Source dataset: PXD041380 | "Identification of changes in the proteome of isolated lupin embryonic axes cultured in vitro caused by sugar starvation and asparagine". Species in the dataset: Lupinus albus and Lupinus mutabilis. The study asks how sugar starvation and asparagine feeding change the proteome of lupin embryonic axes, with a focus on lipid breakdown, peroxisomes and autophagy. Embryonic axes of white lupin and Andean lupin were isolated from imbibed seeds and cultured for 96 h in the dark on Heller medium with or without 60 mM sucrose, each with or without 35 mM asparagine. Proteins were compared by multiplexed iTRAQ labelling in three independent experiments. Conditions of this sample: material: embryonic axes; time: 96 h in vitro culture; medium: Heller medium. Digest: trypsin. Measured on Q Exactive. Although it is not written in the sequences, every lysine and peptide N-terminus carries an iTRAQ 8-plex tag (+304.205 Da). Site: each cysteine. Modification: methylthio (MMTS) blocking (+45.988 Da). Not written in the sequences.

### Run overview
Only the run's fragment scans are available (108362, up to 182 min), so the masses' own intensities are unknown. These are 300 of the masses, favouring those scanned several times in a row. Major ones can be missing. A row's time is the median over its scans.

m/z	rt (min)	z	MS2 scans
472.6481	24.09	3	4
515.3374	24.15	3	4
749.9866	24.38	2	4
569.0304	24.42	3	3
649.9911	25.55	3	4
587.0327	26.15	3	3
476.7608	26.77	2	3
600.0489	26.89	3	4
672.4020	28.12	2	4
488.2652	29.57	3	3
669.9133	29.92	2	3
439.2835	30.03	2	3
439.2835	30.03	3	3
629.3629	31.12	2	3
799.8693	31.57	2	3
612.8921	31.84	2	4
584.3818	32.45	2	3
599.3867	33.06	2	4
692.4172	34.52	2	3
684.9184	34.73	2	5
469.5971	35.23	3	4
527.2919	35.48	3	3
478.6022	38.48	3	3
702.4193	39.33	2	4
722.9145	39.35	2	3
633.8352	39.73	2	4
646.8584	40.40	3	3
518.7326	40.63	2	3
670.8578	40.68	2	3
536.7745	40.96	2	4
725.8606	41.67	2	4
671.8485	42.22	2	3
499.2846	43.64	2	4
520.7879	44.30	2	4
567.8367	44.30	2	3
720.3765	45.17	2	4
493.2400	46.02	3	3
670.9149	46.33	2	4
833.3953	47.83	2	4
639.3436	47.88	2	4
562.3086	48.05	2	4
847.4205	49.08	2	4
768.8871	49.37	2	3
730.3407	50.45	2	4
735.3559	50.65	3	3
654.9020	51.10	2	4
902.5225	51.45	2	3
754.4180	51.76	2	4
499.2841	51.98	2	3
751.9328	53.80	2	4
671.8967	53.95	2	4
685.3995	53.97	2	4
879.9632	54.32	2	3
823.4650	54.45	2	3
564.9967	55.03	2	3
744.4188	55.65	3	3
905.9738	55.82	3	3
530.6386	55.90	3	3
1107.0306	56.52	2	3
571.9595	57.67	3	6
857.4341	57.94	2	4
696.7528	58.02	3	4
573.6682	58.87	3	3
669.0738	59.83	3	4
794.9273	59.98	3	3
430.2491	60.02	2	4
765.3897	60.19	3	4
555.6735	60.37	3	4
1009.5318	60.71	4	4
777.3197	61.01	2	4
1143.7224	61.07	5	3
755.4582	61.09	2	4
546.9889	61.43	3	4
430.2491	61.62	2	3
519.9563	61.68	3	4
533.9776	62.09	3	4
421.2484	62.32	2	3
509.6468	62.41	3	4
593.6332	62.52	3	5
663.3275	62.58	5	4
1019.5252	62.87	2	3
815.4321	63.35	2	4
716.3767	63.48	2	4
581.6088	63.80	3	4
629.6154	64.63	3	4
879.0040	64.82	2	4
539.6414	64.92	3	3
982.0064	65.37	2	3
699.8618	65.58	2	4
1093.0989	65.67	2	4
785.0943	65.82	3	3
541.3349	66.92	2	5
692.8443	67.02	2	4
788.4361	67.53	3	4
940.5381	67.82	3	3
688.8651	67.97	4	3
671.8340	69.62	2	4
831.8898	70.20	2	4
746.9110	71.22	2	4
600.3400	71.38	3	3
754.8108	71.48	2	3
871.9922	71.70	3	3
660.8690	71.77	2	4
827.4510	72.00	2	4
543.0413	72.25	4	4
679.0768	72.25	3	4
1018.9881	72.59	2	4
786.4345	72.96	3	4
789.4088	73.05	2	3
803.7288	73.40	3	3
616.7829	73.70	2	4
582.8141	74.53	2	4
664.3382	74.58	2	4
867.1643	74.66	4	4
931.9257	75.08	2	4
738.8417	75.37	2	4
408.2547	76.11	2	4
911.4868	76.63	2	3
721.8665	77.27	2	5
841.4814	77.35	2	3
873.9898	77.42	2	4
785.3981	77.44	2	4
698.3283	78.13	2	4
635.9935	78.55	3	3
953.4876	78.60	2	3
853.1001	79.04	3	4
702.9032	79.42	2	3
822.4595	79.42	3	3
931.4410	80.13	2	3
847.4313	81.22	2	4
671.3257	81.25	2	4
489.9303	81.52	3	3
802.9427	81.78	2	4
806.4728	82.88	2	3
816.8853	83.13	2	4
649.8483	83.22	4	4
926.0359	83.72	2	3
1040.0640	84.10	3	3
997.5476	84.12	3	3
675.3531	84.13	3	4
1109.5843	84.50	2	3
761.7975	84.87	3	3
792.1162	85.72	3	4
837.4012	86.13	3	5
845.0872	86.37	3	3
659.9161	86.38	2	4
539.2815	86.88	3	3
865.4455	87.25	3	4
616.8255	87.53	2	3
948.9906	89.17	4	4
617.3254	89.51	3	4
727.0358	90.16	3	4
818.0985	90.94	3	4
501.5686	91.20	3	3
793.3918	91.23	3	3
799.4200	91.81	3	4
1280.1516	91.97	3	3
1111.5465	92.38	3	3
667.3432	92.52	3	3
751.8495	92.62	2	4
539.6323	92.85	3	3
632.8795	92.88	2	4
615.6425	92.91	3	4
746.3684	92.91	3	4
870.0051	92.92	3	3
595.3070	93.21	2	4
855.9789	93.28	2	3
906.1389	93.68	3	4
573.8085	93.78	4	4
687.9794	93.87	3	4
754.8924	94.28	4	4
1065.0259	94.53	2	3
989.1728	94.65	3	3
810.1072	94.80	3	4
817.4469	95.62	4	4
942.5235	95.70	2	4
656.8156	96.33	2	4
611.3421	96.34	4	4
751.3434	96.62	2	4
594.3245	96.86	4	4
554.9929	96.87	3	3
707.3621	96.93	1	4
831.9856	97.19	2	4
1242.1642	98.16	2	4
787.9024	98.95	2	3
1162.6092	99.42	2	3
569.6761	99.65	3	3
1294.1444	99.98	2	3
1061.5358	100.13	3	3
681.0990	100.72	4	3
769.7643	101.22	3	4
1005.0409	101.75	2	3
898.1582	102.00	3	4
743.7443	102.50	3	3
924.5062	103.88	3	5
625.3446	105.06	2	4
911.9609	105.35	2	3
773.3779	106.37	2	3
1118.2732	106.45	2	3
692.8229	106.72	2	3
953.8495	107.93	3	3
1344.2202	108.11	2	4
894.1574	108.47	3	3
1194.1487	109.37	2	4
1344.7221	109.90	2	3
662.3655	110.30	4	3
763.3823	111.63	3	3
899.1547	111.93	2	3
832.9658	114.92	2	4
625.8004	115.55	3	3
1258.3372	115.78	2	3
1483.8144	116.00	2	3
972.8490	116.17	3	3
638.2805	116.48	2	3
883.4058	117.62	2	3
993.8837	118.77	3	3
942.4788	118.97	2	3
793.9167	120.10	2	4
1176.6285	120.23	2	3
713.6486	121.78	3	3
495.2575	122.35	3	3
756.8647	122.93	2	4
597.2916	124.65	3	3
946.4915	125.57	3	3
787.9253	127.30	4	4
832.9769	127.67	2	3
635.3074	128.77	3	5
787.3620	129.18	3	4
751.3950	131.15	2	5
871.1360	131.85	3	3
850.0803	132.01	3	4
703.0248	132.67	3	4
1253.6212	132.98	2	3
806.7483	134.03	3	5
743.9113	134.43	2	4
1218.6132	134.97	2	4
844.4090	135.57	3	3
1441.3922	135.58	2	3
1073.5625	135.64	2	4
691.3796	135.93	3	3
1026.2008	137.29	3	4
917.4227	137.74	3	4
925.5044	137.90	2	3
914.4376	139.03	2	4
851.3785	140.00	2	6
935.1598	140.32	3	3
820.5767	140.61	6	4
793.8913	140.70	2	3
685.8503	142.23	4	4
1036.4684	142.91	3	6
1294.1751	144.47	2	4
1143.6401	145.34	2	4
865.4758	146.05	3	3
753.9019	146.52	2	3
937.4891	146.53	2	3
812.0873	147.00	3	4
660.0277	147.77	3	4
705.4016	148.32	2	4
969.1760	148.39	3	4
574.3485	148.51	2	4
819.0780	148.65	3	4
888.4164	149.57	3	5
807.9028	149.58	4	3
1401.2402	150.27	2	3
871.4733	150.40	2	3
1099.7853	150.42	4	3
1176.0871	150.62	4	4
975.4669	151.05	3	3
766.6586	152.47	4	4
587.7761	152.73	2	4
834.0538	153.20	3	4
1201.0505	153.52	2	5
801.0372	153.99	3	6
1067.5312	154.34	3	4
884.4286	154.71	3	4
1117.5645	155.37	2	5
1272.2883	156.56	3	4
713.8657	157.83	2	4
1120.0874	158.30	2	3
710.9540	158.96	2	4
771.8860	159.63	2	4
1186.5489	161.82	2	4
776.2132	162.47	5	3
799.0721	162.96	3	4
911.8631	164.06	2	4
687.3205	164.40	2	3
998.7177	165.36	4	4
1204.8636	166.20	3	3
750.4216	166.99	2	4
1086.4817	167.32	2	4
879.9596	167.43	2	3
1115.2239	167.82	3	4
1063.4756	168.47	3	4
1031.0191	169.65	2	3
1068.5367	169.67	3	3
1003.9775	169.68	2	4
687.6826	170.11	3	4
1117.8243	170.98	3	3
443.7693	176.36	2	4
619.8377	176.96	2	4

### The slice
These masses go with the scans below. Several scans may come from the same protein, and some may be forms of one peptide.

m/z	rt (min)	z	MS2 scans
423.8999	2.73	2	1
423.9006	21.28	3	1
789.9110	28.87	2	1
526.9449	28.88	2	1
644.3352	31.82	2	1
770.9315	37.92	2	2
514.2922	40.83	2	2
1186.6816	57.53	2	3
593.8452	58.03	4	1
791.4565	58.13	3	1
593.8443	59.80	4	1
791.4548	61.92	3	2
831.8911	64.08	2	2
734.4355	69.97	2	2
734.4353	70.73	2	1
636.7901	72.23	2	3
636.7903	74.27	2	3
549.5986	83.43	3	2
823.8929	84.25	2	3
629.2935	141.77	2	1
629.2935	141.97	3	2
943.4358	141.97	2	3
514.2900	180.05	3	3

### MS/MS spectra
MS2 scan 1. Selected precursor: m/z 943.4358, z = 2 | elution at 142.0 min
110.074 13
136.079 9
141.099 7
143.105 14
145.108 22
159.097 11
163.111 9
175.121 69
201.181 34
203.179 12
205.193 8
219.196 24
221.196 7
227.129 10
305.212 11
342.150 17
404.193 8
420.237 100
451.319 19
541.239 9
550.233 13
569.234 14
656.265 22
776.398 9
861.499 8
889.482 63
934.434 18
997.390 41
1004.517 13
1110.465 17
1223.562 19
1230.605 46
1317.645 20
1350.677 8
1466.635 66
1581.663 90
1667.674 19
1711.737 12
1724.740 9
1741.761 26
Best hit: DCSPEDLLIEMDR
Estimated probability: 99%
Interpreted peaks:
110.074 13 n/a
136.079 9 n/a
141.099 7 n/a
143.105 14 n/a
145.108 22 n/a
159.097 11 n/a
163.111 9 n/a
175.121 69 y1
201.181 34 n/a
203.179 12 n/a
205.193 8 n/a
219.196 24 n/a
221.196 7 n/a
227.129 10 n/a
305.212 11 whole tag
342.150 17 n/a
404.193 8 n/a
420.237 100 b1
451.319 19 n/a
541.239 9 a2
550.233 13 y4
569.234 14 b2
656.265 22 b3
776.398 9 y6
861.499 8 n/a
889.482 63 y7
934.434 18 precursor-H2O(2+)
997.390 41 b6
1004.517 13 y8
1110.465 17 b7
1223.562 19 b8
1230.605 46 y10
1317.645 20 y11
1350.677 8 n/a
1466.635 66 y12
1581.663 90 n/a
1667.674 19 n/a
1711.737 12 b12
1724.740 9 n/a
1741.761 26 n/a

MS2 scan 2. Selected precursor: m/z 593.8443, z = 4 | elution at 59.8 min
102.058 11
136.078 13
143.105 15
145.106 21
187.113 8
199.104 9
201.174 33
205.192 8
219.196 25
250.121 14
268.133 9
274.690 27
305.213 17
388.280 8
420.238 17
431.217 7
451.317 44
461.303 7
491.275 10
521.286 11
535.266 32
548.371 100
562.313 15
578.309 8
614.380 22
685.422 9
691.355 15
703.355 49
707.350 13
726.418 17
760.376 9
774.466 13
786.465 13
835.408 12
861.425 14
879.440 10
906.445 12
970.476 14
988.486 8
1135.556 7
Best hit: TDGEQALKFPEPK
Estimated probability: 98%
Interpreted peaks:
102.058 11 n/a
136.078 13 n/a
143.105 15 n/a
145.106 21 n/a
187.113 8 n/a
199.104 9 n/a
201.174 33 n/a
205.192 8 n/a
219.196 25 n/a
250.121 14 n/a
268.133 9 n/a
274.690 27 y2(2+)
305.213 17 whole tag
388.280 8 n/a
420.238 17 n/a
431.217 7 n/a
451.317 44 y1
461.303 7 n/a
491.275 10 n/a
521.286 11 b2
535.266 32 n/a
548.371 100 y2
562.313 15 n/a
578.309 8 b3
614.380 22 n/a
685.422 9 n/a
691.355 15 n/a
703.355 49 n/a
707.350 13 b4
726.418 17 b8(2+)
760.376 9 n/a
774.466 13 y4
786.465 13 n/a
835.408 12 b5
861.425 14 n/a
879.440 10 n/a
906.445 12 b6
970.476 14 n/a
988.486 8 n/a
1135.556 7 n/a

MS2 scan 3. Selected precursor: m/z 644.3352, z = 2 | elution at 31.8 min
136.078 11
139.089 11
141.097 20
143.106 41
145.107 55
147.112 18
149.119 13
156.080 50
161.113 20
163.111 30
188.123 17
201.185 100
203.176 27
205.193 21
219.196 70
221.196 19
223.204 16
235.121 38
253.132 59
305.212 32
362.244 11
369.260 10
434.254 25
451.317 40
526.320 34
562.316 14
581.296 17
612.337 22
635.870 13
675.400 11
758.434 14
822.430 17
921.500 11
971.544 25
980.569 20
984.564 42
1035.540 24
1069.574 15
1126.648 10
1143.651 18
Best hit: EM(ox)IAGVNPH
Estimated probability: 99%
Interpreted peaks:
136.078 11 n/a
139.089 11 n/a
141.097 20 n/a
143.106 41 n/a
145.107 55 n/a
147.112 18 n/a
149.119 13 n/a
156.080 50 y1
161.113 20 n/a
163.111 30 n/a
188.123 17 n/a
201.185 100 n/a
203.176 27 n/a
205.193 21 n/a
219.196 70 n/a
221.196 19 n/a
223.204 16 n/a
235.121 38 n/a
253.132 59 y2
305.212 32 whole tag
362.244 11 n/a
369.260 10 n/a
434.254 25 b1
451.317 40 n/a
526.320 34 n/a
562.316 14 n/a
581.296 17 b2
612.337 22 precursor-CH4SO(2+)
635.870 13 n/a
675.400 11 n/a
758.434 14 b5-CH4SO
822.430 17 b5
921.500 11 b6
971.544 25 b7-CH4SO
980.569 20 n/a
984.564 42 n/a
1035.540 24 b7
1069.574 15 n/a
1126.648 10 n/a
1143.651 18 n/a

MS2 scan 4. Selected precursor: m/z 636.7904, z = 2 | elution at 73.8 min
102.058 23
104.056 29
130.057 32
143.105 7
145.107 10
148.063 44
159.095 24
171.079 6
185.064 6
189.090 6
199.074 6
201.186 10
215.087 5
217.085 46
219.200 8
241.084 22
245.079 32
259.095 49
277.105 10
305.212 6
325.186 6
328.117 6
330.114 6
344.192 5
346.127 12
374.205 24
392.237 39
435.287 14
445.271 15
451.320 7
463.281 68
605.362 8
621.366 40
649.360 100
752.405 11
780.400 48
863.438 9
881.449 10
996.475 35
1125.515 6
Best hit: SAWMTDEE
Estimated probability: 99%
Interpreted peaks:
102.058 23 n/a
104.056 29 n/a
130.057 32 n/a
143.105 7 n/a
145.107 10 n/a
148.063 44 n/a
159.095 24 n/a
171.079 6 n/a
185.064 6 n/a
189.090 6 n/a
199.074 6 n/a
201.186 10 n/a
215.087 5 n/a
217.085 46 n/a
219.200 8 n/a
241.084 22 n/a
245.079 32 n/a
259.095 49 y2-H2O
277.105 10 y2
305.212 6 whole tag
325.186 6 n/a
328.117 6 n/a
330.114 6 n/a
344.192 5 n/a
346.127 12 internal-TDE
374.205 24 n/a
392.237 39 n/a
435.287 14 a2
445.271 15 b2-H2O
451.320 7 n/a
463.281 68 b2
605.362 8 n/a
621.366 40 a3
649.360 100 b3
752.405 11 a4
780.400 48 b4
863.438 9 b5-H2O
881.449 10 b5
996.475 35 b6
1125.515 6 b7

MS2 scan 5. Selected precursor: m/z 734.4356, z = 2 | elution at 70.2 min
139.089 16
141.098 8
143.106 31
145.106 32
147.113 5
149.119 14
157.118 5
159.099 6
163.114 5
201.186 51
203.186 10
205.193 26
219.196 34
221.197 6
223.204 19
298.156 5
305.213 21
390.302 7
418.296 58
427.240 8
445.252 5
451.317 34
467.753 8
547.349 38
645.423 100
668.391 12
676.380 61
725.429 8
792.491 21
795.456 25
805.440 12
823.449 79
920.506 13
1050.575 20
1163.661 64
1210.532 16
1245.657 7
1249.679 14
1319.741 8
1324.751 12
Best hit: LQ(deam)EFPPK
Estimated probability: 98%
Interpreted peaks:
139.089 16 n/a
141.098 8 n/a
143.106 31 n/a
145.106 32 n/a
147.113 5 n/a
149.119 14 n/a
157.118 5 n/a
159.099 6 n/a
163.114 5 n/a
201.186 51 n/a
203.186 10 n/a
205.193 26 n/a
219.196 34 n/a
221.197 6 n/a
223.204 19 n/a
298.156 5 n/a
305.213 21 whole tag
390.302 7 a1
418.296 58 b1
427.240 8 n/a
445.252 5 n/a
451.317 34 y1
467.753 8 n/a
547.349 38 n/a
645.423 100 y3
668.391 12 n/a
676.380 61 b3
725.429 8 precursor-H2O(2+)
792.491 21 y4
795.456 25 a4
805.440 12 b4-H2O
823.449 79 b4
920.506 13 b5
1050.575 20 y6
1163.661 64 n/a
1210.532 16 n/a
1245.657 7 n/a
1249.679 14 n/a
1319.741 8 n/a
1324.751 12 n/a

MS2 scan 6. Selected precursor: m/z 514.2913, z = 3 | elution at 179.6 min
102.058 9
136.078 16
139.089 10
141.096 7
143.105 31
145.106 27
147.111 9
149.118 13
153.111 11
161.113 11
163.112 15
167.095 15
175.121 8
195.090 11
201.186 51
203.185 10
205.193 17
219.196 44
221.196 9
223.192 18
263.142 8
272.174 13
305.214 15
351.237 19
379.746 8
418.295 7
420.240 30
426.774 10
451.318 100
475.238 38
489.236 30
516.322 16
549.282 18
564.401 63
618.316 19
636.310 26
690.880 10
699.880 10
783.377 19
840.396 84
Best hit: DESFGHLK
Estimated probability: 99%
Interpreted peaks:
102.058 9 n/a
136.078 16 n/a
139.089 10 n/a
141.096 7 n/a
143.105 31 n/a
145.106 27 n/a
147.111 9 n/a
149.118 13 n/a
153.111 11 n/a
161.113 11 n/a
163.112 15 n/a
167.095 15 n/a
175.121 8 n/a
195.090 11 n/a
201.186 51 n/a
203.185 10 n/a
205.193 17 n/a
219.196 44 n/a
221.196 9 n/a
223.192 18 n/a
263.142 8 n/a
272.174 13 n/a
305.214 15 whole tag
351.237 19 y3(2+)
379.746 8 y4(2+)
418.295 7 n/a
420.240 30 b1
426.774 10 n/a
451.318 100 y1
475.238 38 n/a
489.236 30 b6(2+)
516.322 16 n/a
549.282 18 b2
564.401 63 y2
618.316 19 n/a
636.310 26 b3
690.880 10 n/a
699.880 10 n/a
783.377 19 b4
840.396 84 b5

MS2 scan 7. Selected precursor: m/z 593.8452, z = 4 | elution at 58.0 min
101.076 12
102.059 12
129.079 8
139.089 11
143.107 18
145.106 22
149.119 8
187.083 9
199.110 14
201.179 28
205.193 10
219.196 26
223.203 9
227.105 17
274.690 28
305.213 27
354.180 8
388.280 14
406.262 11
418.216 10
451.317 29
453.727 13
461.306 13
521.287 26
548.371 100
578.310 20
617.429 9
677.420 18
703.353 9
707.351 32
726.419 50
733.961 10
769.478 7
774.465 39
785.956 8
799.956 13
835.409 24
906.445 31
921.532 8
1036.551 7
The same precursor as scan 2, but 2 min earlier. Shared peaks include scan 2's b4, b5, b6, b8(2+), y1, y2, y2(2+) and y4.
Best hit: TDGEQALKFPEPK
Estimated probability: 99%
Interpreted peaks:
101.076 12 n/a
102.059 12 n/a
129.079 8 n/a
139.089 11 n/a
143.107 18 n/a
145.106 22 n/a
149.119 8 n/a
187.083 9 n/a
199.110 14 n/a
201.179 28 n/a
205.193 10 n/a
219.196 26 n/a
223.203 9 n/a
227.105 17 n/a
274.690 28 y2(2+)
305.213 27 whole tag
354.180 8 n/a
388.280 14 n/a
406.262 11 b1
418.216 10 n/a
451.317 29 y1
453.727 13 n/a
461.306 13 n/a
521.287 26 b2
548.371 100 y2
578.310 20 b3
617.429 9 internal-ALK
677.420 18 y3
703.353 9 n/a
707.351 32 b4
726.419 50 b8(2+)
733.961 10 y7(2+)
769.478 7 y8(2+)
774.465 39 y4
785.956 8 n/a
799.956 13 b9(2+)
835.409 24 b5
906.445 31 b6
921.532 8 y5
1036.551 7 n/a

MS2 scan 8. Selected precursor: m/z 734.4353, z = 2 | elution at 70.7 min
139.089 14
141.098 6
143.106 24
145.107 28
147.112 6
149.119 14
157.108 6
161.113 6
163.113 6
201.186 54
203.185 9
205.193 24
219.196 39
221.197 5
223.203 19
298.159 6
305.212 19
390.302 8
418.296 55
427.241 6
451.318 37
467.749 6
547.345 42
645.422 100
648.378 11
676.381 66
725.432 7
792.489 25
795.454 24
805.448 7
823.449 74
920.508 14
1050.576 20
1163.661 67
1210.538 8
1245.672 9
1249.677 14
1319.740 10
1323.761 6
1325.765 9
Same precursor as scan 5. Recurring here: that scan's b1, b3, b4, b5, y1, y3, y4 and y6.
Best hit: LQ(deam)EFPPK
Estimated probability: 99%
Interpreted peaks:
139.089 14 n/a
141.098 6 n/a
143.106 24 n/a
145.107 28 n/a
147.112 6 n/a
149.119 14 n/a
157.108 6 n/a
161.113 6 n/a
163.113 6 n/a
201.186 54 n/a
203.185 9 n/a
205.193 24 n/a
219.196 39 n/a
221.197 5 n/a
223.203 19 n/a
298.159 6 n/a
305.212 19 whole tag
390.302 8 a1
418.296 55 b1
427.241 6 n/a
451.318 37 y1
467.749 6 n/a
547.345 42 n/a
645.422 100 y3
648.378 11 n/a
676.381 66 b3
725.432 7 precursor-H2O(2+)
792.489 25 y4
795.454 24 a4
805.448 7 n/a
823.449 74 b4
920.508 14 b5
1050.576 20 y6
1163.661 67 n/a
1210.538 8 n/a
1245.672 9 n/a
1249.677 14 n/a
1319.740 10 n/a
1323.761 6 n/a
1325.765 9 n/a

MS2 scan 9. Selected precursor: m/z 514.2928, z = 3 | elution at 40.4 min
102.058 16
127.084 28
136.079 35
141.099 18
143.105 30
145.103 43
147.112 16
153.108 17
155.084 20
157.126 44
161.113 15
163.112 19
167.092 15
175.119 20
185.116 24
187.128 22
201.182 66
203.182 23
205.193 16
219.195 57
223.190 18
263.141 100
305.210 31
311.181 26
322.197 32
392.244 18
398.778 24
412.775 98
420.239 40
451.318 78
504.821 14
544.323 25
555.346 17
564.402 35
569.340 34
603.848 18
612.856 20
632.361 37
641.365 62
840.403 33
The same precursor as scan 6, but 139 min earlier. Shared peaks include scan 6's b1, b5, y1 and y2.
Best hit: DESFGHLK
Estimated probability: 99%
Interpreted peaks:
102.058 16 n/a
127.084 28 n/a
136.079 35 n/a
141.099 18 n/a
143.105 30 n/a
145.103 43 n/a
147.112 16 n/a
153.108 17 n/a
155.084 20 n/a
157.126 44 n/a
161.113 15 n/a
163.112 19 n/a
167.092 15 n/a
175.119 20 n/a
185.116 24 n/a
187.128 22 n/a
201.182 66 n/a
203.182 23 n/a
205.193 16 n/a
219.195 57 n/a
223.190 18 n/a
263.141 100 n/a
305.210 31 whole tag
311.181 26 n/a
322.197 32 n/a
392.244 18 a1
398.778 24 n/a
412.775 98 n/a
420.239 40 b1
451.318 78 y1
504.821 14 n/a
544.323 25 n/a
555.346 17 n/a
564.402 35 y2
569.340 34 n/a
603.848 18 n/a
612.856 20 n/a
632.361 37 n/a
641.365 62 n/a
840.403 33 b5

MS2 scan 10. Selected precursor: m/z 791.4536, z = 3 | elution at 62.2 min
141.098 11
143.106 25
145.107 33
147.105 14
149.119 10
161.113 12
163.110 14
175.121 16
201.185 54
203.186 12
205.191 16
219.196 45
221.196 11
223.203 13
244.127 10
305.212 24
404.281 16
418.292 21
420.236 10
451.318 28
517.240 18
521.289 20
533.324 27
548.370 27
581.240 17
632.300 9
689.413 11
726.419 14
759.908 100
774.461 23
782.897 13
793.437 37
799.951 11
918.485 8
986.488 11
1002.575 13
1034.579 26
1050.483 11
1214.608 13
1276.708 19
The same neutral mass as scan 2, in a different charge state, but 2 min later. The peaks in common include that scan's b2, b8(2+), y1, y2 and y4.
Best hit: TDGEQALKFPEPK
Estimated probability: 90%
Interpreted peaks:
141.098 11 n/a
143.106 25 n/a
145.107 33 n/a
147.105 14 n/a
149.119 10 n/a
161.113 12 n/a
163.110 14 n/a
175.121 16 n/a
201.185 54 n/a
203.186 12 n/a
205.191 16 n/a
219.196 45 n/a
221.196 11 n/a
223.203 13 n/a
244.127 10 n/a
305.212 24 whole tag
404.281 16 n/a
418.292 21 n/a
420.236 10 n/a
451.318 28 y1
517.240 18 n/a
521.289 20 b2
533.324 27 n/a
548.370 27 y2
581.240 17 n/a
632.300 9 n/a
689.413 11 n/a
726.419 14 b8(2+)
759.908 100 n/a
774.461 23 y4
782.897 13 n/a
793.437 37 n/a
799.951 11 b9(2+)
918.485 8 n/a
986.488 11 n/a
1002.575 13 n/a
1034.579 26 n/a
1050.483 11 n/a
1214.608 13 n/a
1276.708 19 n/a

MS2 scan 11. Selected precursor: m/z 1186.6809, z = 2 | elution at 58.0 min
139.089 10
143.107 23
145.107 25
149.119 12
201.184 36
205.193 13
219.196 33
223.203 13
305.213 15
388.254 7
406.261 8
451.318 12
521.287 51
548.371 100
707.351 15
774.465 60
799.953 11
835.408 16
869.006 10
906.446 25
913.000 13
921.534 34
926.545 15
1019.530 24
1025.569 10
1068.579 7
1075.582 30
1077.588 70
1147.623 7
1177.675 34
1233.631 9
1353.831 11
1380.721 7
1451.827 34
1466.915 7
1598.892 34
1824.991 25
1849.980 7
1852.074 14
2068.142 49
The same neutral mass as scan 2, in a different charge state, but 2 min earlier. Shared peaks include that scan's b2, b4, b5, b6, y1, y2 and y4.
Best hit: TDGEQALKFPEPK
Estimated probability: 99%
Interpreted peaks:
139.089 10 n/a
143.107 23 n/a
145.107 25 n/a
149.119 12 n/a
201.184 36 n/a
205.193 13 n/a
219.196 33 n/a
223.203 13 n/a
305.213 15 whole tag
388.254 7 n/a
406.261 8 b1
451.318 12 y1
521.287 51 b2
548.371 100 y2
707.351 15 b4
774.465 60 y4
799.953 11 b9(2+)
835.408 16 b5
869.006 10 n/a
906.446 25 b6
913.000 13 b11(2+)
921.534 34 y5
926.545 15 y11(2+)
1019.530 24 b7
1025.569 10 n/a
1068.579 7 n/a
1075.582 30 n/a
1077.588 70 n/a
1147.623 7 n/a
1177.675 34 precursor-H2O(2+)
1233.631 9 n/a
1353.831 11 y6
1380.721 7 n/a
1451.827 34 b8
1466.915 7 y7
1598.892 34 b9
1824.991 25 b11
1849.980 7 n/a
1852.074 14 y11
2068.142 49 n/a

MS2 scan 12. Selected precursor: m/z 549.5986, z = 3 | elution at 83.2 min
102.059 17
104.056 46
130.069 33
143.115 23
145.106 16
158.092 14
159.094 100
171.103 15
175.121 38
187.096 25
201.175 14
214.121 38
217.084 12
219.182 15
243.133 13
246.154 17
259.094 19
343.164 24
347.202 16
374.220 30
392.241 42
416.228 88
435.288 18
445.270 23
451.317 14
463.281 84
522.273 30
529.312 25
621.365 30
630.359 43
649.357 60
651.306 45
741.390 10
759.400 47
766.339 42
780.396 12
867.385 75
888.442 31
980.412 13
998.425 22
Compared with scan 4, the neutral mass is about 374.21 Da heavier. The peaks in common include that scan's b2, b3 and b4. Moved by the same mass: scan 4's y2 to 651.306 (y5 here).
Best hit: SAWMTDEEFAR
Estimated probability: 99%
Interpreted peaks:
102.059 17 n/a
104.056 46 imm M
130.069 33 n/a
143.115 23 n/a
145.106 16 n/a
158.092 14 y1-NH3
159.094 100 imm W
171.103 15 n/a
175.121 38 y1
187.096 25 n/a
201.175 14 n/a
214.121 38 n/a
217.084 12 n/a
219.182 15 n/a
243.133 13 n/a
246.154 17 y2
259.094 19 internal-EE
343.164 24 n/a
347.202 16 n/a
374.220 30 n/a
392.241 42 b1
416.228 88 n/a
435.288 18 a2
445.270 23 b2-H2O
451.317 14 n/a
463.281 84 b2
522.273 30 y4
529.312 25 n/a
621.365 30 a3
630.359 43 n/a
649.357 60 b3
651.306 45 y5
741.390 10 n/a
759.400 47 n/a
766.339 42 y6
780.396 12 b4
867.385 75 y7
888.442 31 n/a
980.412 13 y8-H2O
998.425 22 y8

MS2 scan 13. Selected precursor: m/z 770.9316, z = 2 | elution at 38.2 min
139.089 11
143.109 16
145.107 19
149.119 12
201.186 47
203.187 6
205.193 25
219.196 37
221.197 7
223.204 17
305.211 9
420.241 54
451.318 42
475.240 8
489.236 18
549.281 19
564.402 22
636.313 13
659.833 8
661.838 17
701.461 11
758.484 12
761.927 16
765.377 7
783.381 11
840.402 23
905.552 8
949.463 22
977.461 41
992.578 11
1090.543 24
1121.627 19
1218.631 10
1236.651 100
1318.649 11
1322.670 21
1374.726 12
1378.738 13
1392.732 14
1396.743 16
The same neutral mass as scan 6, at another charge, but 141 min earlier. The peaks in common include that scan's b1, b2, b3, b4, b5, b6(2+), y1 and y2.
Best hit: DESFGHLK
Estimated probability: 99%
Interpreted peaks:
139.089 11 n/a
143.109 16 n/a
145.107 19 n/a
149.119 12 n/a
201.186 47 n/a
203.187 6 n/a
205.193 25 n/a
219.196 37 n/a
221.197 7 n/a
223.204 17 n/a
305.211 9 whole tag
420.241 54 b1
451.318 42 y1
475.240 8 n/a
489.236 18 b6(2+)
549.281 19 b2
564.402 22 y2
636.313 13 b3
659.833 8 n/a
661.838 17 n/a
701.461 11 y3
758.484 12 y4
761.927 16 precursor-H2O(2+)
765.377 7 b4-H2O
783.381 11 b4
840.402 23 b5
905.552 8 y5
949.463 22 a6
977.461 41 b6
992.578 11 y6
1090.543 24 b7
1121.627 19 y7
1218.631 10 n/a
1236.651 100 n/a
1318.649 11 n/a
1322.670 21 n/a
1374.726 12 n/a
1378.738 13 n/a
1392.732 14 n/a
1396.743 16 n/a

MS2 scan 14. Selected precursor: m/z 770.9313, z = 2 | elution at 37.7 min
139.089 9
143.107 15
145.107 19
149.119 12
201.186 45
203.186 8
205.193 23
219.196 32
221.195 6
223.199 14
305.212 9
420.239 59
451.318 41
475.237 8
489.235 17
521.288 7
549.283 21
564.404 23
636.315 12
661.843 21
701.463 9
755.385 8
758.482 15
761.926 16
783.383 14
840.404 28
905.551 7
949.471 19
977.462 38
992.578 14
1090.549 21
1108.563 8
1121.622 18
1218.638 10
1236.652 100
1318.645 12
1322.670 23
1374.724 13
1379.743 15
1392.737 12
The same precursor as scan 13. Recurring here: scan 13's b7, y1, y2, y3, y4, y5, y6 and y7.
Best hit: DESFGHLK
Estimated probability: 99%
Interpreted peaks:
139.089 9 n/a
143.107 15 n/a
145.107 19 n/a
149.119 12 n/a
201.186 45 n/a
203.186 8 n/a
205.193 23 n/a
219.196 32 n/a
221.195 6 n/a
223.199 14 n/a
305.212 9 whole tag
420.239 59 b1
451.318 41 y1
475.237 8 n/a
489.235 17 b6(2+)
521.288 7 a2
549.283 21 b2
564.404 23 y2
636.315 12 b3
661.843 21 n/a
701.463 9 y3
755.385 8 a4
758.482 15 y4
761.926 16 precursor-H2O(2+)
783.383 14 b4
840.404 28 b5
905.551 7 y5
949.471 19 a6
977.462 38 b6
992.578 14 y6
1090.549 21 b7
1108.563 8 n/a
1121.622 18 y7
1218.638 10 n/a
1236.652 100 n/a
1318.645 12 n/a
1322.670 23 n/a
1374.724 13 n/a
1379.743 15 n/a
1392.737 12 n/a

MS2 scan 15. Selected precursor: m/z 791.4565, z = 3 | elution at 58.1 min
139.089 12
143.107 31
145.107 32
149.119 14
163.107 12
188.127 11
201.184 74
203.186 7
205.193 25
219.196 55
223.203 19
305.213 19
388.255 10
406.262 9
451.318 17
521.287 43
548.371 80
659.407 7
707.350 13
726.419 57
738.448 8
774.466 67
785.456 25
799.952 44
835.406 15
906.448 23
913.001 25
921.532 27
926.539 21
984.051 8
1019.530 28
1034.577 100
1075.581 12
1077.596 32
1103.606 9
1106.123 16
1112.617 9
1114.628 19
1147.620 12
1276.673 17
Same neutral mass as scan 2, at another charge, but 2 min earlier. Shared peaks include that scan's b2, b4, b5, b6, b8(2+), y1, y2 and y4.
Best hit: TDGEQALKFPEPK
Estimated probability: 99%
Interpreted peaks:
139.089 12 n/a
143.107 31 n/a
145.107 32 n/a
149.119 14 n/a
163.107 12 n/a
188.127 11 n/a
201.184 74 n/a
203.186 7 n/a
205.193 25 n/a
219.196 55 n/a
223.203 19 n/a
305.213 19 whole tag
388.255 10 n/a
406.262 9 b1
451.318 17 y1
521.287 43 b2
548.371 80 y2
659.407 7 y3-H2O
707.350 13 b4
726.419 57 b8(2+)
738.448 8 n/a
774.466 67 y4
785.456 25 precursor-H2O(3+)
799.952 44 b9(2+)
835.406 15 b5
906.448 23 b6
913.001 25 b11(2+)
921.532 27 y5
926.539 21 y11(2+)
984.051 8 y12(2+)
1019.530 28 b7
1034.577 100 n/a
1075.581 12 n/a
1077.596 32 n/a
1103.606 9 n/a
1106.123 16 n/a
1112.617 9 n/a
1114.628 19 n/a
1147.620 12 n/a
1276.673 17 n/a

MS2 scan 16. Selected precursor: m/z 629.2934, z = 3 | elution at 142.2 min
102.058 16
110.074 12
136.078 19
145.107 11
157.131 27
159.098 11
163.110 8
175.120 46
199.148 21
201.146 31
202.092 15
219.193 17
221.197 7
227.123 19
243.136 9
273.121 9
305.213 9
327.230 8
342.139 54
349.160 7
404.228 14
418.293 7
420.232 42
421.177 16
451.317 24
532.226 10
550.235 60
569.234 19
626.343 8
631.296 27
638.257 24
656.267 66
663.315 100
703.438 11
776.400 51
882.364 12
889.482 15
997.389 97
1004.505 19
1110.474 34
Same neutral mass as scan 1, in a different charge state and at about the same time. Shared peaks include scan 1's b3, b6, b7, y1, y4, y6, y7 and y8.
Best hit: DCSPEDLLIEMDR
Estimated probability: 99%
Interpreted peaks:
102.058 16 n/a
110.074 12 n/a
136.078 19 n/a
145.107 11 n/a
157.131 27 n/a
159.098 11 n/a
163.110 8 n/a
175.120 46 y1
199.148 21 n/a
201.146 31 n/a
202.092 15 y3-H2O(2+)
219.193 17 n/a
221.197 7 n/a
227.123 19 n/a
243.136 9 n/a
273.121 9 y2-NH3
305.213 9 whole tag
327.230 8 n/a
342.139 54 n/a
349.160 7 n/a
404.228 14 n/a
418.293 7 n/a
420.232 42 b1
421.177 16 n/a
451.317 24 n/a
532.226 10 y4-H2O
550.235 60 y4
569.234 19 b2
626.343 8 n/a
631.296 27 n/a
638.257 24 b3-H2O
656.267 66 b3
663.315 100 y5
703.438 11 n/a
776.400 51 y6
882.364 12 b5
889.482 15 y7
997.389 97 b6
1004.505 19 y8
1110.474 34 b7

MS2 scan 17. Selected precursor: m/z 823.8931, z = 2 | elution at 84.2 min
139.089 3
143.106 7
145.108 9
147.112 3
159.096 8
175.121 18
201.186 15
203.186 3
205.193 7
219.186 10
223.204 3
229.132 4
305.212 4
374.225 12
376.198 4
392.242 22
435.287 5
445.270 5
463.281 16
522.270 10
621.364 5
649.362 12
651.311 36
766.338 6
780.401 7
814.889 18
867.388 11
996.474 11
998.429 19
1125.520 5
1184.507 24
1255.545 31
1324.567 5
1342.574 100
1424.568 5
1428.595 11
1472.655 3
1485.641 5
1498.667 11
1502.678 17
The same neutral mass as scan 12, in a different charge state. The peaks in common include scan 12's b3, b4, y1, y4, y5, y6, y7 and y8.
Best hit: SAWMTDEEFAR
Estimated probability: 99%
Interpreted peaks:
139.089 3 n/a
143.106 7 n/a
145.108 9 n/a
147.112 3 n/a
159.096 8 n/a
175.121 18 y1
201.186 15 n/a
203.186 3 n/a
205.193 7 n/a
219.186 10 n/a
223.204 3 n/a
229.132 4 y2-NH3
305.212 4 whole tag
374.225 12 n/a
376.198 4 y3-NH3
392.242 22 b1
435.287 5 a2
445.270 5 b2-H2O
463.281 16 b2
522.270 10 y4
621.364 5 a3
649.362 12 b3
651.311 36 y5
766.338 6 y6
780.401 7 b4
814.889 18 precursor-H2O(2+)
867.388 11 y7
996.474 11 b6
998.429 19 y8
1125.520 5 b7
1184.507 24 y9
1255.545 31 y10
1324.567 5 n/a
1342.574 100 n/a
1424.568 5 n/a
1428.595 11 n/a
1472.655 3 b10
1485.641 5 n/a
1498.667 11 n/a
1502.678 17 n/a

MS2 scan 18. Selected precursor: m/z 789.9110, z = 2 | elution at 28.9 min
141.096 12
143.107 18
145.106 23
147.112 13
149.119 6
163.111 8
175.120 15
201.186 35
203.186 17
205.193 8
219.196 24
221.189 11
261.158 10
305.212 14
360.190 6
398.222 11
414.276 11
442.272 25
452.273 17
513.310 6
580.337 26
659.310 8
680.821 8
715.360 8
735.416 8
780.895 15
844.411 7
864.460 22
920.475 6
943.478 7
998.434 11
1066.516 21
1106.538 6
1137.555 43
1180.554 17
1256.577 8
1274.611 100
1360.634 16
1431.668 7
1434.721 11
Best hit: HASDEVYLGQR
Estimated probability: 99%
Interpreted peaks:
141.096 12 n/a
143.107 18 n/a
145.106 23 n/a
147.112 13 n/a
149.119 6 n/a
163.111 8 n/a
175.120 15 y1
201.186 35 n/a
203.186 17 n/a
205.193 8 n/a
219.196 24 n/a
221.189 11 n/a
261.158 10 n/a
305.212 14 whole tag
360.190 6 n/a
398.222 11 n/a
414.276 11 a1
442.272 25 b1
452.273 17 n/a
513.310 6 b2
580.337 26 n/a
659.310 8 n/a
680.821 8 n/a
715.360 8 n/a
735.416 8 y6
780.895 15 n/a
844.411 7 b5
864.460 22 y7
920.475 6 n/a
943.478 7 b6
998.434 11 n/a
1066.516 21 y9
1106.538 6 b7
1137.555 43 y10
1180.554 17 n/a
1256.577 8 n/a
1274.611 100 n/a
1360.634 16 n/a
1431.668 7 n/a
1434.721 11 n/a

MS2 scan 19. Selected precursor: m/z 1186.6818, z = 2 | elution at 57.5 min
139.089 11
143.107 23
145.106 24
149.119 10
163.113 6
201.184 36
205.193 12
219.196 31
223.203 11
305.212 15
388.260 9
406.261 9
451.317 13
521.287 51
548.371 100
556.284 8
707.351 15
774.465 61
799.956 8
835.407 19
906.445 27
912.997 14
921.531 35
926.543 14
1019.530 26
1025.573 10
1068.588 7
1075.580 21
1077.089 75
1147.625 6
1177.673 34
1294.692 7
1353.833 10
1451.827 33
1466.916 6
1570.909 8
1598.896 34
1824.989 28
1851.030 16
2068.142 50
The same neutral mass as scan 2, at another charge, but 2 min earlier. Shared peaks include that scan's b2, b4, b5, b6, y1, y2 and y4.
Best hit: TDGEQALKFPEPK
Estimated probability: 99%
Interpreted peaks:
139.089 11 n/a
143.107 23 n/a
145.106 24 n/a
149.119 10 n/a
163.113 6 n/a
201.184 36 n/a
205.193 12 n/a
219.196 31 n/a
223.203 11 n/a
305.212 15 whole tag
388.260 9 n/a
406.261 9 b1
451.317 13 y1
521.287 51 b2
548.371 100 y2
556.284 8 n/a
707.351 15 b4
774.465 61 y4
799.956 8 b9(2+)
835.407 19 b5
906.445 27 b6
912.997 14 b11(2+)
921.531 35 y5
926.543 14 y11(2+)
1019.530 26 b7
1025.573 10 n/a
1068.588 7 n/a
1075.580 21 n/a
1077.089 75 n/a
1147.625 6 n/a
1177.673 34 precursor-H2O(2+)
1294.692 7 n/a
1353.833 10 y6
1451.827 33 b8
1466.916 6 y7
1570.909 8 a9
1598.896 34 b9
1824.989 28 b11
1851.030 16 n/a
2068.142 50 n/a

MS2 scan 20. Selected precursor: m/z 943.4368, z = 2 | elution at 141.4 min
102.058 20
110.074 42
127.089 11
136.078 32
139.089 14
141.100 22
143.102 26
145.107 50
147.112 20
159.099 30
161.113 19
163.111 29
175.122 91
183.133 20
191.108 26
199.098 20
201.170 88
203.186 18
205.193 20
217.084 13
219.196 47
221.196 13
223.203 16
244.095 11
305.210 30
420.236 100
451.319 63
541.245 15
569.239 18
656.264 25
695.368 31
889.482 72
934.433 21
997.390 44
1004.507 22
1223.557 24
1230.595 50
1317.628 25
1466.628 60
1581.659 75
The same neutral mass as scan 16, at another charge. Recurring here: that scan's b1, b2, b3, b6, y1, y7 and y8.
Best hit: DCSPEDLLIEMDR
Estimated probability: 99%
Interpreted peaks:
102.058 20 n/a
110.074 42 n/a
127.089 11 n/a
136.078 32 n/a
139.089 14 n/a
141.100 22 n/a
143.102 26 n/a
145.107 50 n/a
147.112 20 n/a
159.099 30 n/a
161.113 19 n/a
163.111 29 n/a
175.122 91 y1
183.133 20 n/a
191.108 26 n/a
199.098 20 n/a
201.170 88 n/a
203.186 18 n/a
205.193 20 n/a
217.084 13 n/a
219.196 47 n/a
221.196 13 n/a
223.203 16 n/a
244.095 11 n/a
305.210 30 whole tag
420.236 100 b1
451.319 63 n/a
541.245 15 a2
569.239 18 b2
656.264 25 b3
695.368 31 n/a
889.482 72 y7
934.433 21 precursor-H2O(2+)
997.390 44 b6
1004.507 22 y8
1223.557 24 b8
1230.595 50 y10
1317.628 25 y11
1466.628 60 y12
1581.659 75 n/a

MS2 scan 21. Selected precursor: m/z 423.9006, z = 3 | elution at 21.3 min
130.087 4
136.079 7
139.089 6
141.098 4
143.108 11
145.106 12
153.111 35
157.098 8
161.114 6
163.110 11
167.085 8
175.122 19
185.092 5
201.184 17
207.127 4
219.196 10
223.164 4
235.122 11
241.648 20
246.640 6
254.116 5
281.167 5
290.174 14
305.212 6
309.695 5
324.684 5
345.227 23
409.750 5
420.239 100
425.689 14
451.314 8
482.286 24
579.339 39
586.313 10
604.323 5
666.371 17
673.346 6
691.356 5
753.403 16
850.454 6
Best hit: DPSSPHGIR
Estimated probability: 50%
Alternatives: DPSSPHGLR (50%)
Interpreted peaks (top candidate):
130.087 4 n/a
136.079 7 n/a
139.089 6 n/a
141.098 4 n/a
143.108 11 n/a
145.106 12 n/a
153.111 35 n/a
157.098 8 internal-PS-CO
161.114 6 n/a
163.110 11 n/a
167.085 8 n/a
175.122 19 y1
185.092 5 internal-PS
201.184 17 n/a
207.127 4 internal-PH-CO
219.196 10 n/a
223.164 4 n/a
235.122 11 internal-PH
241.648 20 y4(2+)
246.640 6 n/a
254.116 5 n/a
281.167 5 n/a
290.174 14 y5(2+)
305.212 6 whole tag
309.695 5 n/a
324.684 5 y6-H2O(2+)
345.227 23 y3
409.750 5 n/a
420.239 100 b1
425.689 14 n/a
451.314 8 n/a
482.286 24 y4
579.339 39 y5
586.313 10 b3-H2O
604.323 5 b3
666.371 17 y6
673.346 6 b4-H2O
691.356 5 b4
753.403 16 y7
850.454 6 y8

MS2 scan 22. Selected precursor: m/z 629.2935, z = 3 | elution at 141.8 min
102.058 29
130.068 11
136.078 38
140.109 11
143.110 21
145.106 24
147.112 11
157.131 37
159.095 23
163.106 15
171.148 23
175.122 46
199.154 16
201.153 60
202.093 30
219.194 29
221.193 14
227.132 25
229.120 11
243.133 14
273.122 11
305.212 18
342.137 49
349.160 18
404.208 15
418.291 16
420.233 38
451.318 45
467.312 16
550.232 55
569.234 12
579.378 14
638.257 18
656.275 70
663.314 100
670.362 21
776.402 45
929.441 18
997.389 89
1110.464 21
The same precursor as scan 16 and at about the same time. Recurring here: scan 16's b2, b3, b6, b7, y1, y4, y5 and y6.
Best hit: DCSPEDLLIEMDR
Estimated probability: 99%
Interpreted peaks:
102.058 29 n/a
130.068 11 n/a
136.078 38 n/a
140.109 11 n/a
143.110 21 n/a
145.106 24 n/a
147.112 11 n/a
157.131 37 n/a
159.095 23 n/a
163.106 15 n/a
171.148 23 n/a
175.122 46 y1
199.154 16 n/a
201.153 60 n/a
202.093 30 y3-H2O(2+)
219.194 29 n/a
221.193 14 n/a
227.132 25 n/a
229.120 11 internal-DL
243.133 14 internal-IE
273.122 11 y2-NH3
305.212 18 whole tag
342.137 49 n/a
349.160 18 n/a
404.208 15 n/a
418.291 16 n/a
420.233 38 b1
451.318 45 n/a
467.312 16 n/a
550.232 55 y4
569.234 12 b2
579.378 14 n/a
638.257 18 b3-H2O
656.275 70 b3
663.314 100 y5
670.362 21 n/a
776.402 45 y6
929.441 18 n/a
997.389 89 b6
1110.464 21 b7

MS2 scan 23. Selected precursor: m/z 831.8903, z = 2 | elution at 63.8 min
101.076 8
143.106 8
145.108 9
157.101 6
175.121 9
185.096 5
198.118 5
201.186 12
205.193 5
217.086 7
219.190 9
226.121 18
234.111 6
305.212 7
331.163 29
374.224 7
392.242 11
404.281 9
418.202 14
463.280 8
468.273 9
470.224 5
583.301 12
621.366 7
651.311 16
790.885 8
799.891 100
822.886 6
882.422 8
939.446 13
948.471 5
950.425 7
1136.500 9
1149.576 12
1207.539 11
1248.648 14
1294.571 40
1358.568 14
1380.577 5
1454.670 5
Against scan 12, this peptide measures about 15.99 Da heavier. Recurring here: that scan's b1, b2, y1 and y5.
Best hit: SAWM(ox)TDEEFAR
Estimated probability: 90%
Interpreted peaks:
101.076 8 n/a
143.106 8 n/a
145.108 9 n/a
157.101 6 n/a
175.121 9 y1
185.096 5 n/a
198.118 5 n/a
201.186 12 n/a
205.193 5 n/a
217.086 7 n/a
219.190 9 n/a
226.121 18 n/a
234.111 6 n/a
305.212 7 whole tag
331.163 29 n/a
374.224 7 n/a
392.242 11 b1
404.281 9 n/a
418.202 14 n/a
463.280 8 b2
468.273 9 n/a
470.224 5 n/a
583.301 12 n/a
621.366 7 a3
651.311 16 y5
790.885 8 n/a
799.891 100 precursor-CH4SO(2+)
822.886 6 precursor-H2O(2+)
882.422 8 n/a
939.446 13 n/a
948.471 5 b6-CH4SO
950.425 7 y8-CH4SO
1136.500 9 y9-CH4SO
1149.576 12 n/a
1207.539 11 y10-CH4SO
1248.648 14 n/a
1294.571 40 n/a
1358.568 14 n/a
1380.577 5 n/a
1454.670 5 n/a

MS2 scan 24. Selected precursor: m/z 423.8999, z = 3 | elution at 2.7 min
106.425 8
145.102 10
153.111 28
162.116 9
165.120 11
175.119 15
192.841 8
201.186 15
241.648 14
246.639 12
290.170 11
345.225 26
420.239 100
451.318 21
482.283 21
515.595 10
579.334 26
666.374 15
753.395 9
Best hit: DPSSPHGIR
Estimated probability: 50%
Alternatives: DPSSPHGLR (50%)
Interpreted peaks (top candidate):
106.425 8 n/a
145.102 10 n/a
153.111 28 n/a
162.116 9 n/a
165.120 11 n/a
175.119 15 y1
192.841 8 n/a
201.186 15 n/a
241.648 14 y4(2+)
246.639 12 n/a
290.170 11 y5(2+)
345.225 26 y3
420.239 100 b1
451.318 21 n/a
482.283 21 y4
515.595 10 n/a
579.334 26 y5
666.374 15 y6
753.395 9 y7

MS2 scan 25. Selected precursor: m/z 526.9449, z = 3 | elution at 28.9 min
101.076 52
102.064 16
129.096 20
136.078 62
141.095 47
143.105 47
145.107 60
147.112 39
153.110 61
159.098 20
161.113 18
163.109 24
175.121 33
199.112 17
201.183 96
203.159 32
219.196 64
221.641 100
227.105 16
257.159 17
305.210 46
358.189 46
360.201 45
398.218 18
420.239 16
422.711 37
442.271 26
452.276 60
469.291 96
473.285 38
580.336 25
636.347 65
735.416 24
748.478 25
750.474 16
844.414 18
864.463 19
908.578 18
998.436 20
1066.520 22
Same neutral mass as scan 18, in a different charge state and at about the same time. Shared peaks include scan 18's b1, b5, y1, y6, y7 and y9.
Best hit: HASDEVYLGQR
Estimated probability: 99%
Interpreted peaks:
101.076 52 n/a
102.064 16 n/a
129.096 20 n/a
136.078 62 imm Y
141.095 47 n/a
143.105 47 n/a
145.107 60 n/a
147.112 39 n/a
153.110 61 n/a
159.098 20 n/a
161.113 18 n/a
163.109 24 n/a
175.121 33 y1
199.112 17 n/a
201.183 96 n/a
203.159 32 n/a
219.196 64 n/a
221.641 100 b1(2+)
227.105 16 n/a
257.159 17 b2(2+)
305.210 46 n/a
358.189 46 b4(2+)
360.201 45 y3
398.218 18 n/a
420.239 16 n/a
422.711 37 b5(2+)
442.271 26 b1
452.276 60 n/a
469.291 96 n/a
473.285 38 y4
580.336 25 n/a
636.347 65 y5
735.416 24 y6
748.478 25 n/a
750.474 16 n/a
844.414 18 b5
864.463 19 y7
908.578 18 n/a
998.436 20 n/a
1066.520 22 y9

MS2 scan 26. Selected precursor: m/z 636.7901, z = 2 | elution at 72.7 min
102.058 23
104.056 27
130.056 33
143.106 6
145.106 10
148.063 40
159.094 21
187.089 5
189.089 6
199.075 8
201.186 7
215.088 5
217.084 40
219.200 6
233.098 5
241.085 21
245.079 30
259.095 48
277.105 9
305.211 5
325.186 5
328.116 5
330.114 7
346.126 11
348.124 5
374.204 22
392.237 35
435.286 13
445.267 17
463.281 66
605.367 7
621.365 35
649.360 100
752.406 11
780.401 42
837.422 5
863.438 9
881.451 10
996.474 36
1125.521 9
Same precursor as scan 4. The peaks in common include scan 4's b2, b3, b4, b5, b6, b7 and y2.
Best hit: SAWMTDEE
Estimated probability: 99%
Interpreted peaks:
102.058 23 n/a
104.056 27 imm M
130.056 33 n/a
143.106 6 n/a
145.106 10 n/a
148.063 40 y1
159.094 21 imm W
187.089 5 n/a
189.089 6 n/a
199.075 8 n/a
201.186 7 n/a
215.088 5 n/a
217.084 40 n/a
219.200 6 n/a
233.098 5 internal-MT
241.085 21 n/a
245.079 30 n/a
259.095 48 y2-H2O
277.105 9 y2
305.211 5 whole tag
325.186 5 n/a
328.116 5 internal-TDE-H2O
330.114 7 internal-MTD-H2O
346.126 11 internal-TDE
348.124 5 internal-MTD
374.204 22 n/a
392.237 35 b1
435.286 13 a2
445.267 17 b2-H2O
463.281 66 b2
605.367 7 n/a
621.365 35 a3
649.360 100 b3
752.406 11 a4
780.401 42 b4
837.422 5 n/a
863.438 9 b5-H2O
881.451 10 b5
996.474 36 b6
1125.521 9 b7

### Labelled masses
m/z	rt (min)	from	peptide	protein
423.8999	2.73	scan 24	DPSSPHGIR (I or L uncertain)	Lipoxygenase (A0AAV1WH76)
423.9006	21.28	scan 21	DPSSPHGIR (I or L uncertain)	Lipoxygenase (A0AAV1WH76)
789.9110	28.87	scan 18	HASDEVYLGQR	Lipoxygenase (A0AAV1WH76)
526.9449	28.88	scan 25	HASDEVYLGQR	Lipoxygenase (A0AAV1WH76)
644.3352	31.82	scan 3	EM(ox)IAGVNPH	Lipoxygenase (A0AAV1WH76)
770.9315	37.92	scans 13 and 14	DESFGHLK	Lipoxygenase (A0AAV1WH76)
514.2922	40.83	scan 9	DESFGHLK	Lipoxygenase (A0AAV1WH76)
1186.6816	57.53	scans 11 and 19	TDGEQALKFPEPK	Lipoxygenase (A0AAV1WH76)
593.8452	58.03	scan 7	TDGEQALKFPEPK	Lipoxygenase (A0AAV1WH76)
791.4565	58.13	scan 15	TDGEQALKFPEPK	Lipoxygenase (A0AAV1WH76)
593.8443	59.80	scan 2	TDGEQALKFPEPK	Lipoxygenase (A0AAV1WH76)
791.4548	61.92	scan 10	TDGEQALKFPEPK	Lipoxygenase (A0AAV1WH76)
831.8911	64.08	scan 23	SAWM(ox)TDEEFAR	Lipoxygenase (A0AAV1WH76)
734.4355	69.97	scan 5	LQ(deam)EFPPK	Lipoxygenase (A0AAV1WH76)
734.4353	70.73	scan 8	LQ(deam)EFPPK	Lipoxygenase (A0AAV1WH76)
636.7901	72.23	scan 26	SAWMTDEE	Lipoxygenase (A0AAV1WH76)
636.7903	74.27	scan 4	SAWMTDEE	Lipoxygenase (A0AAV1WH76)
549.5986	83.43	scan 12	SAWMTDEEFAR	Lipoxygenase (A0AAV1WH76)
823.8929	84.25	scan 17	SAWMTDEEFAR	Lipoxygenase (A0AAV1WH76)
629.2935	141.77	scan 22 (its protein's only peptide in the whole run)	DCSPEDLLIEMDR	Methyltransferase (A0A6A4R7R9) (rests on one peptide)
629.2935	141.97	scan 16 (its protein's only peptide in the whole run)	DCSPEDLLIEMDR	Methyltransferase (A0A6A4R7R9) (rests on one peptide)
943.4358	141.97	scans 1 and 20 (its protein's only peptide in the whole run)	DCSPEDLLIEMDR	Methyltransferase (A0A6A4R7R9) (rests on one peptide)
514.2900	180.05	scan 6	DESFGHLK	Lipoxygenase (A0AAV1WH76)

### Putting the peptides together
- Scans 2, 3, 4, 5, 6, 7, 8, 9, 10, 11, 12, 13, 14, 15, 17, 18, 19, 21, 23, 24, 25 and 26: 8 peptides of Lipoxygenase (LLUT_LOCUS9770, A0AAV1WH76, Lupinus luteus). These scans cover residues 265-272, 341-353, 360-379, 384-390, 618-626 and 781-791 of its 863 residues.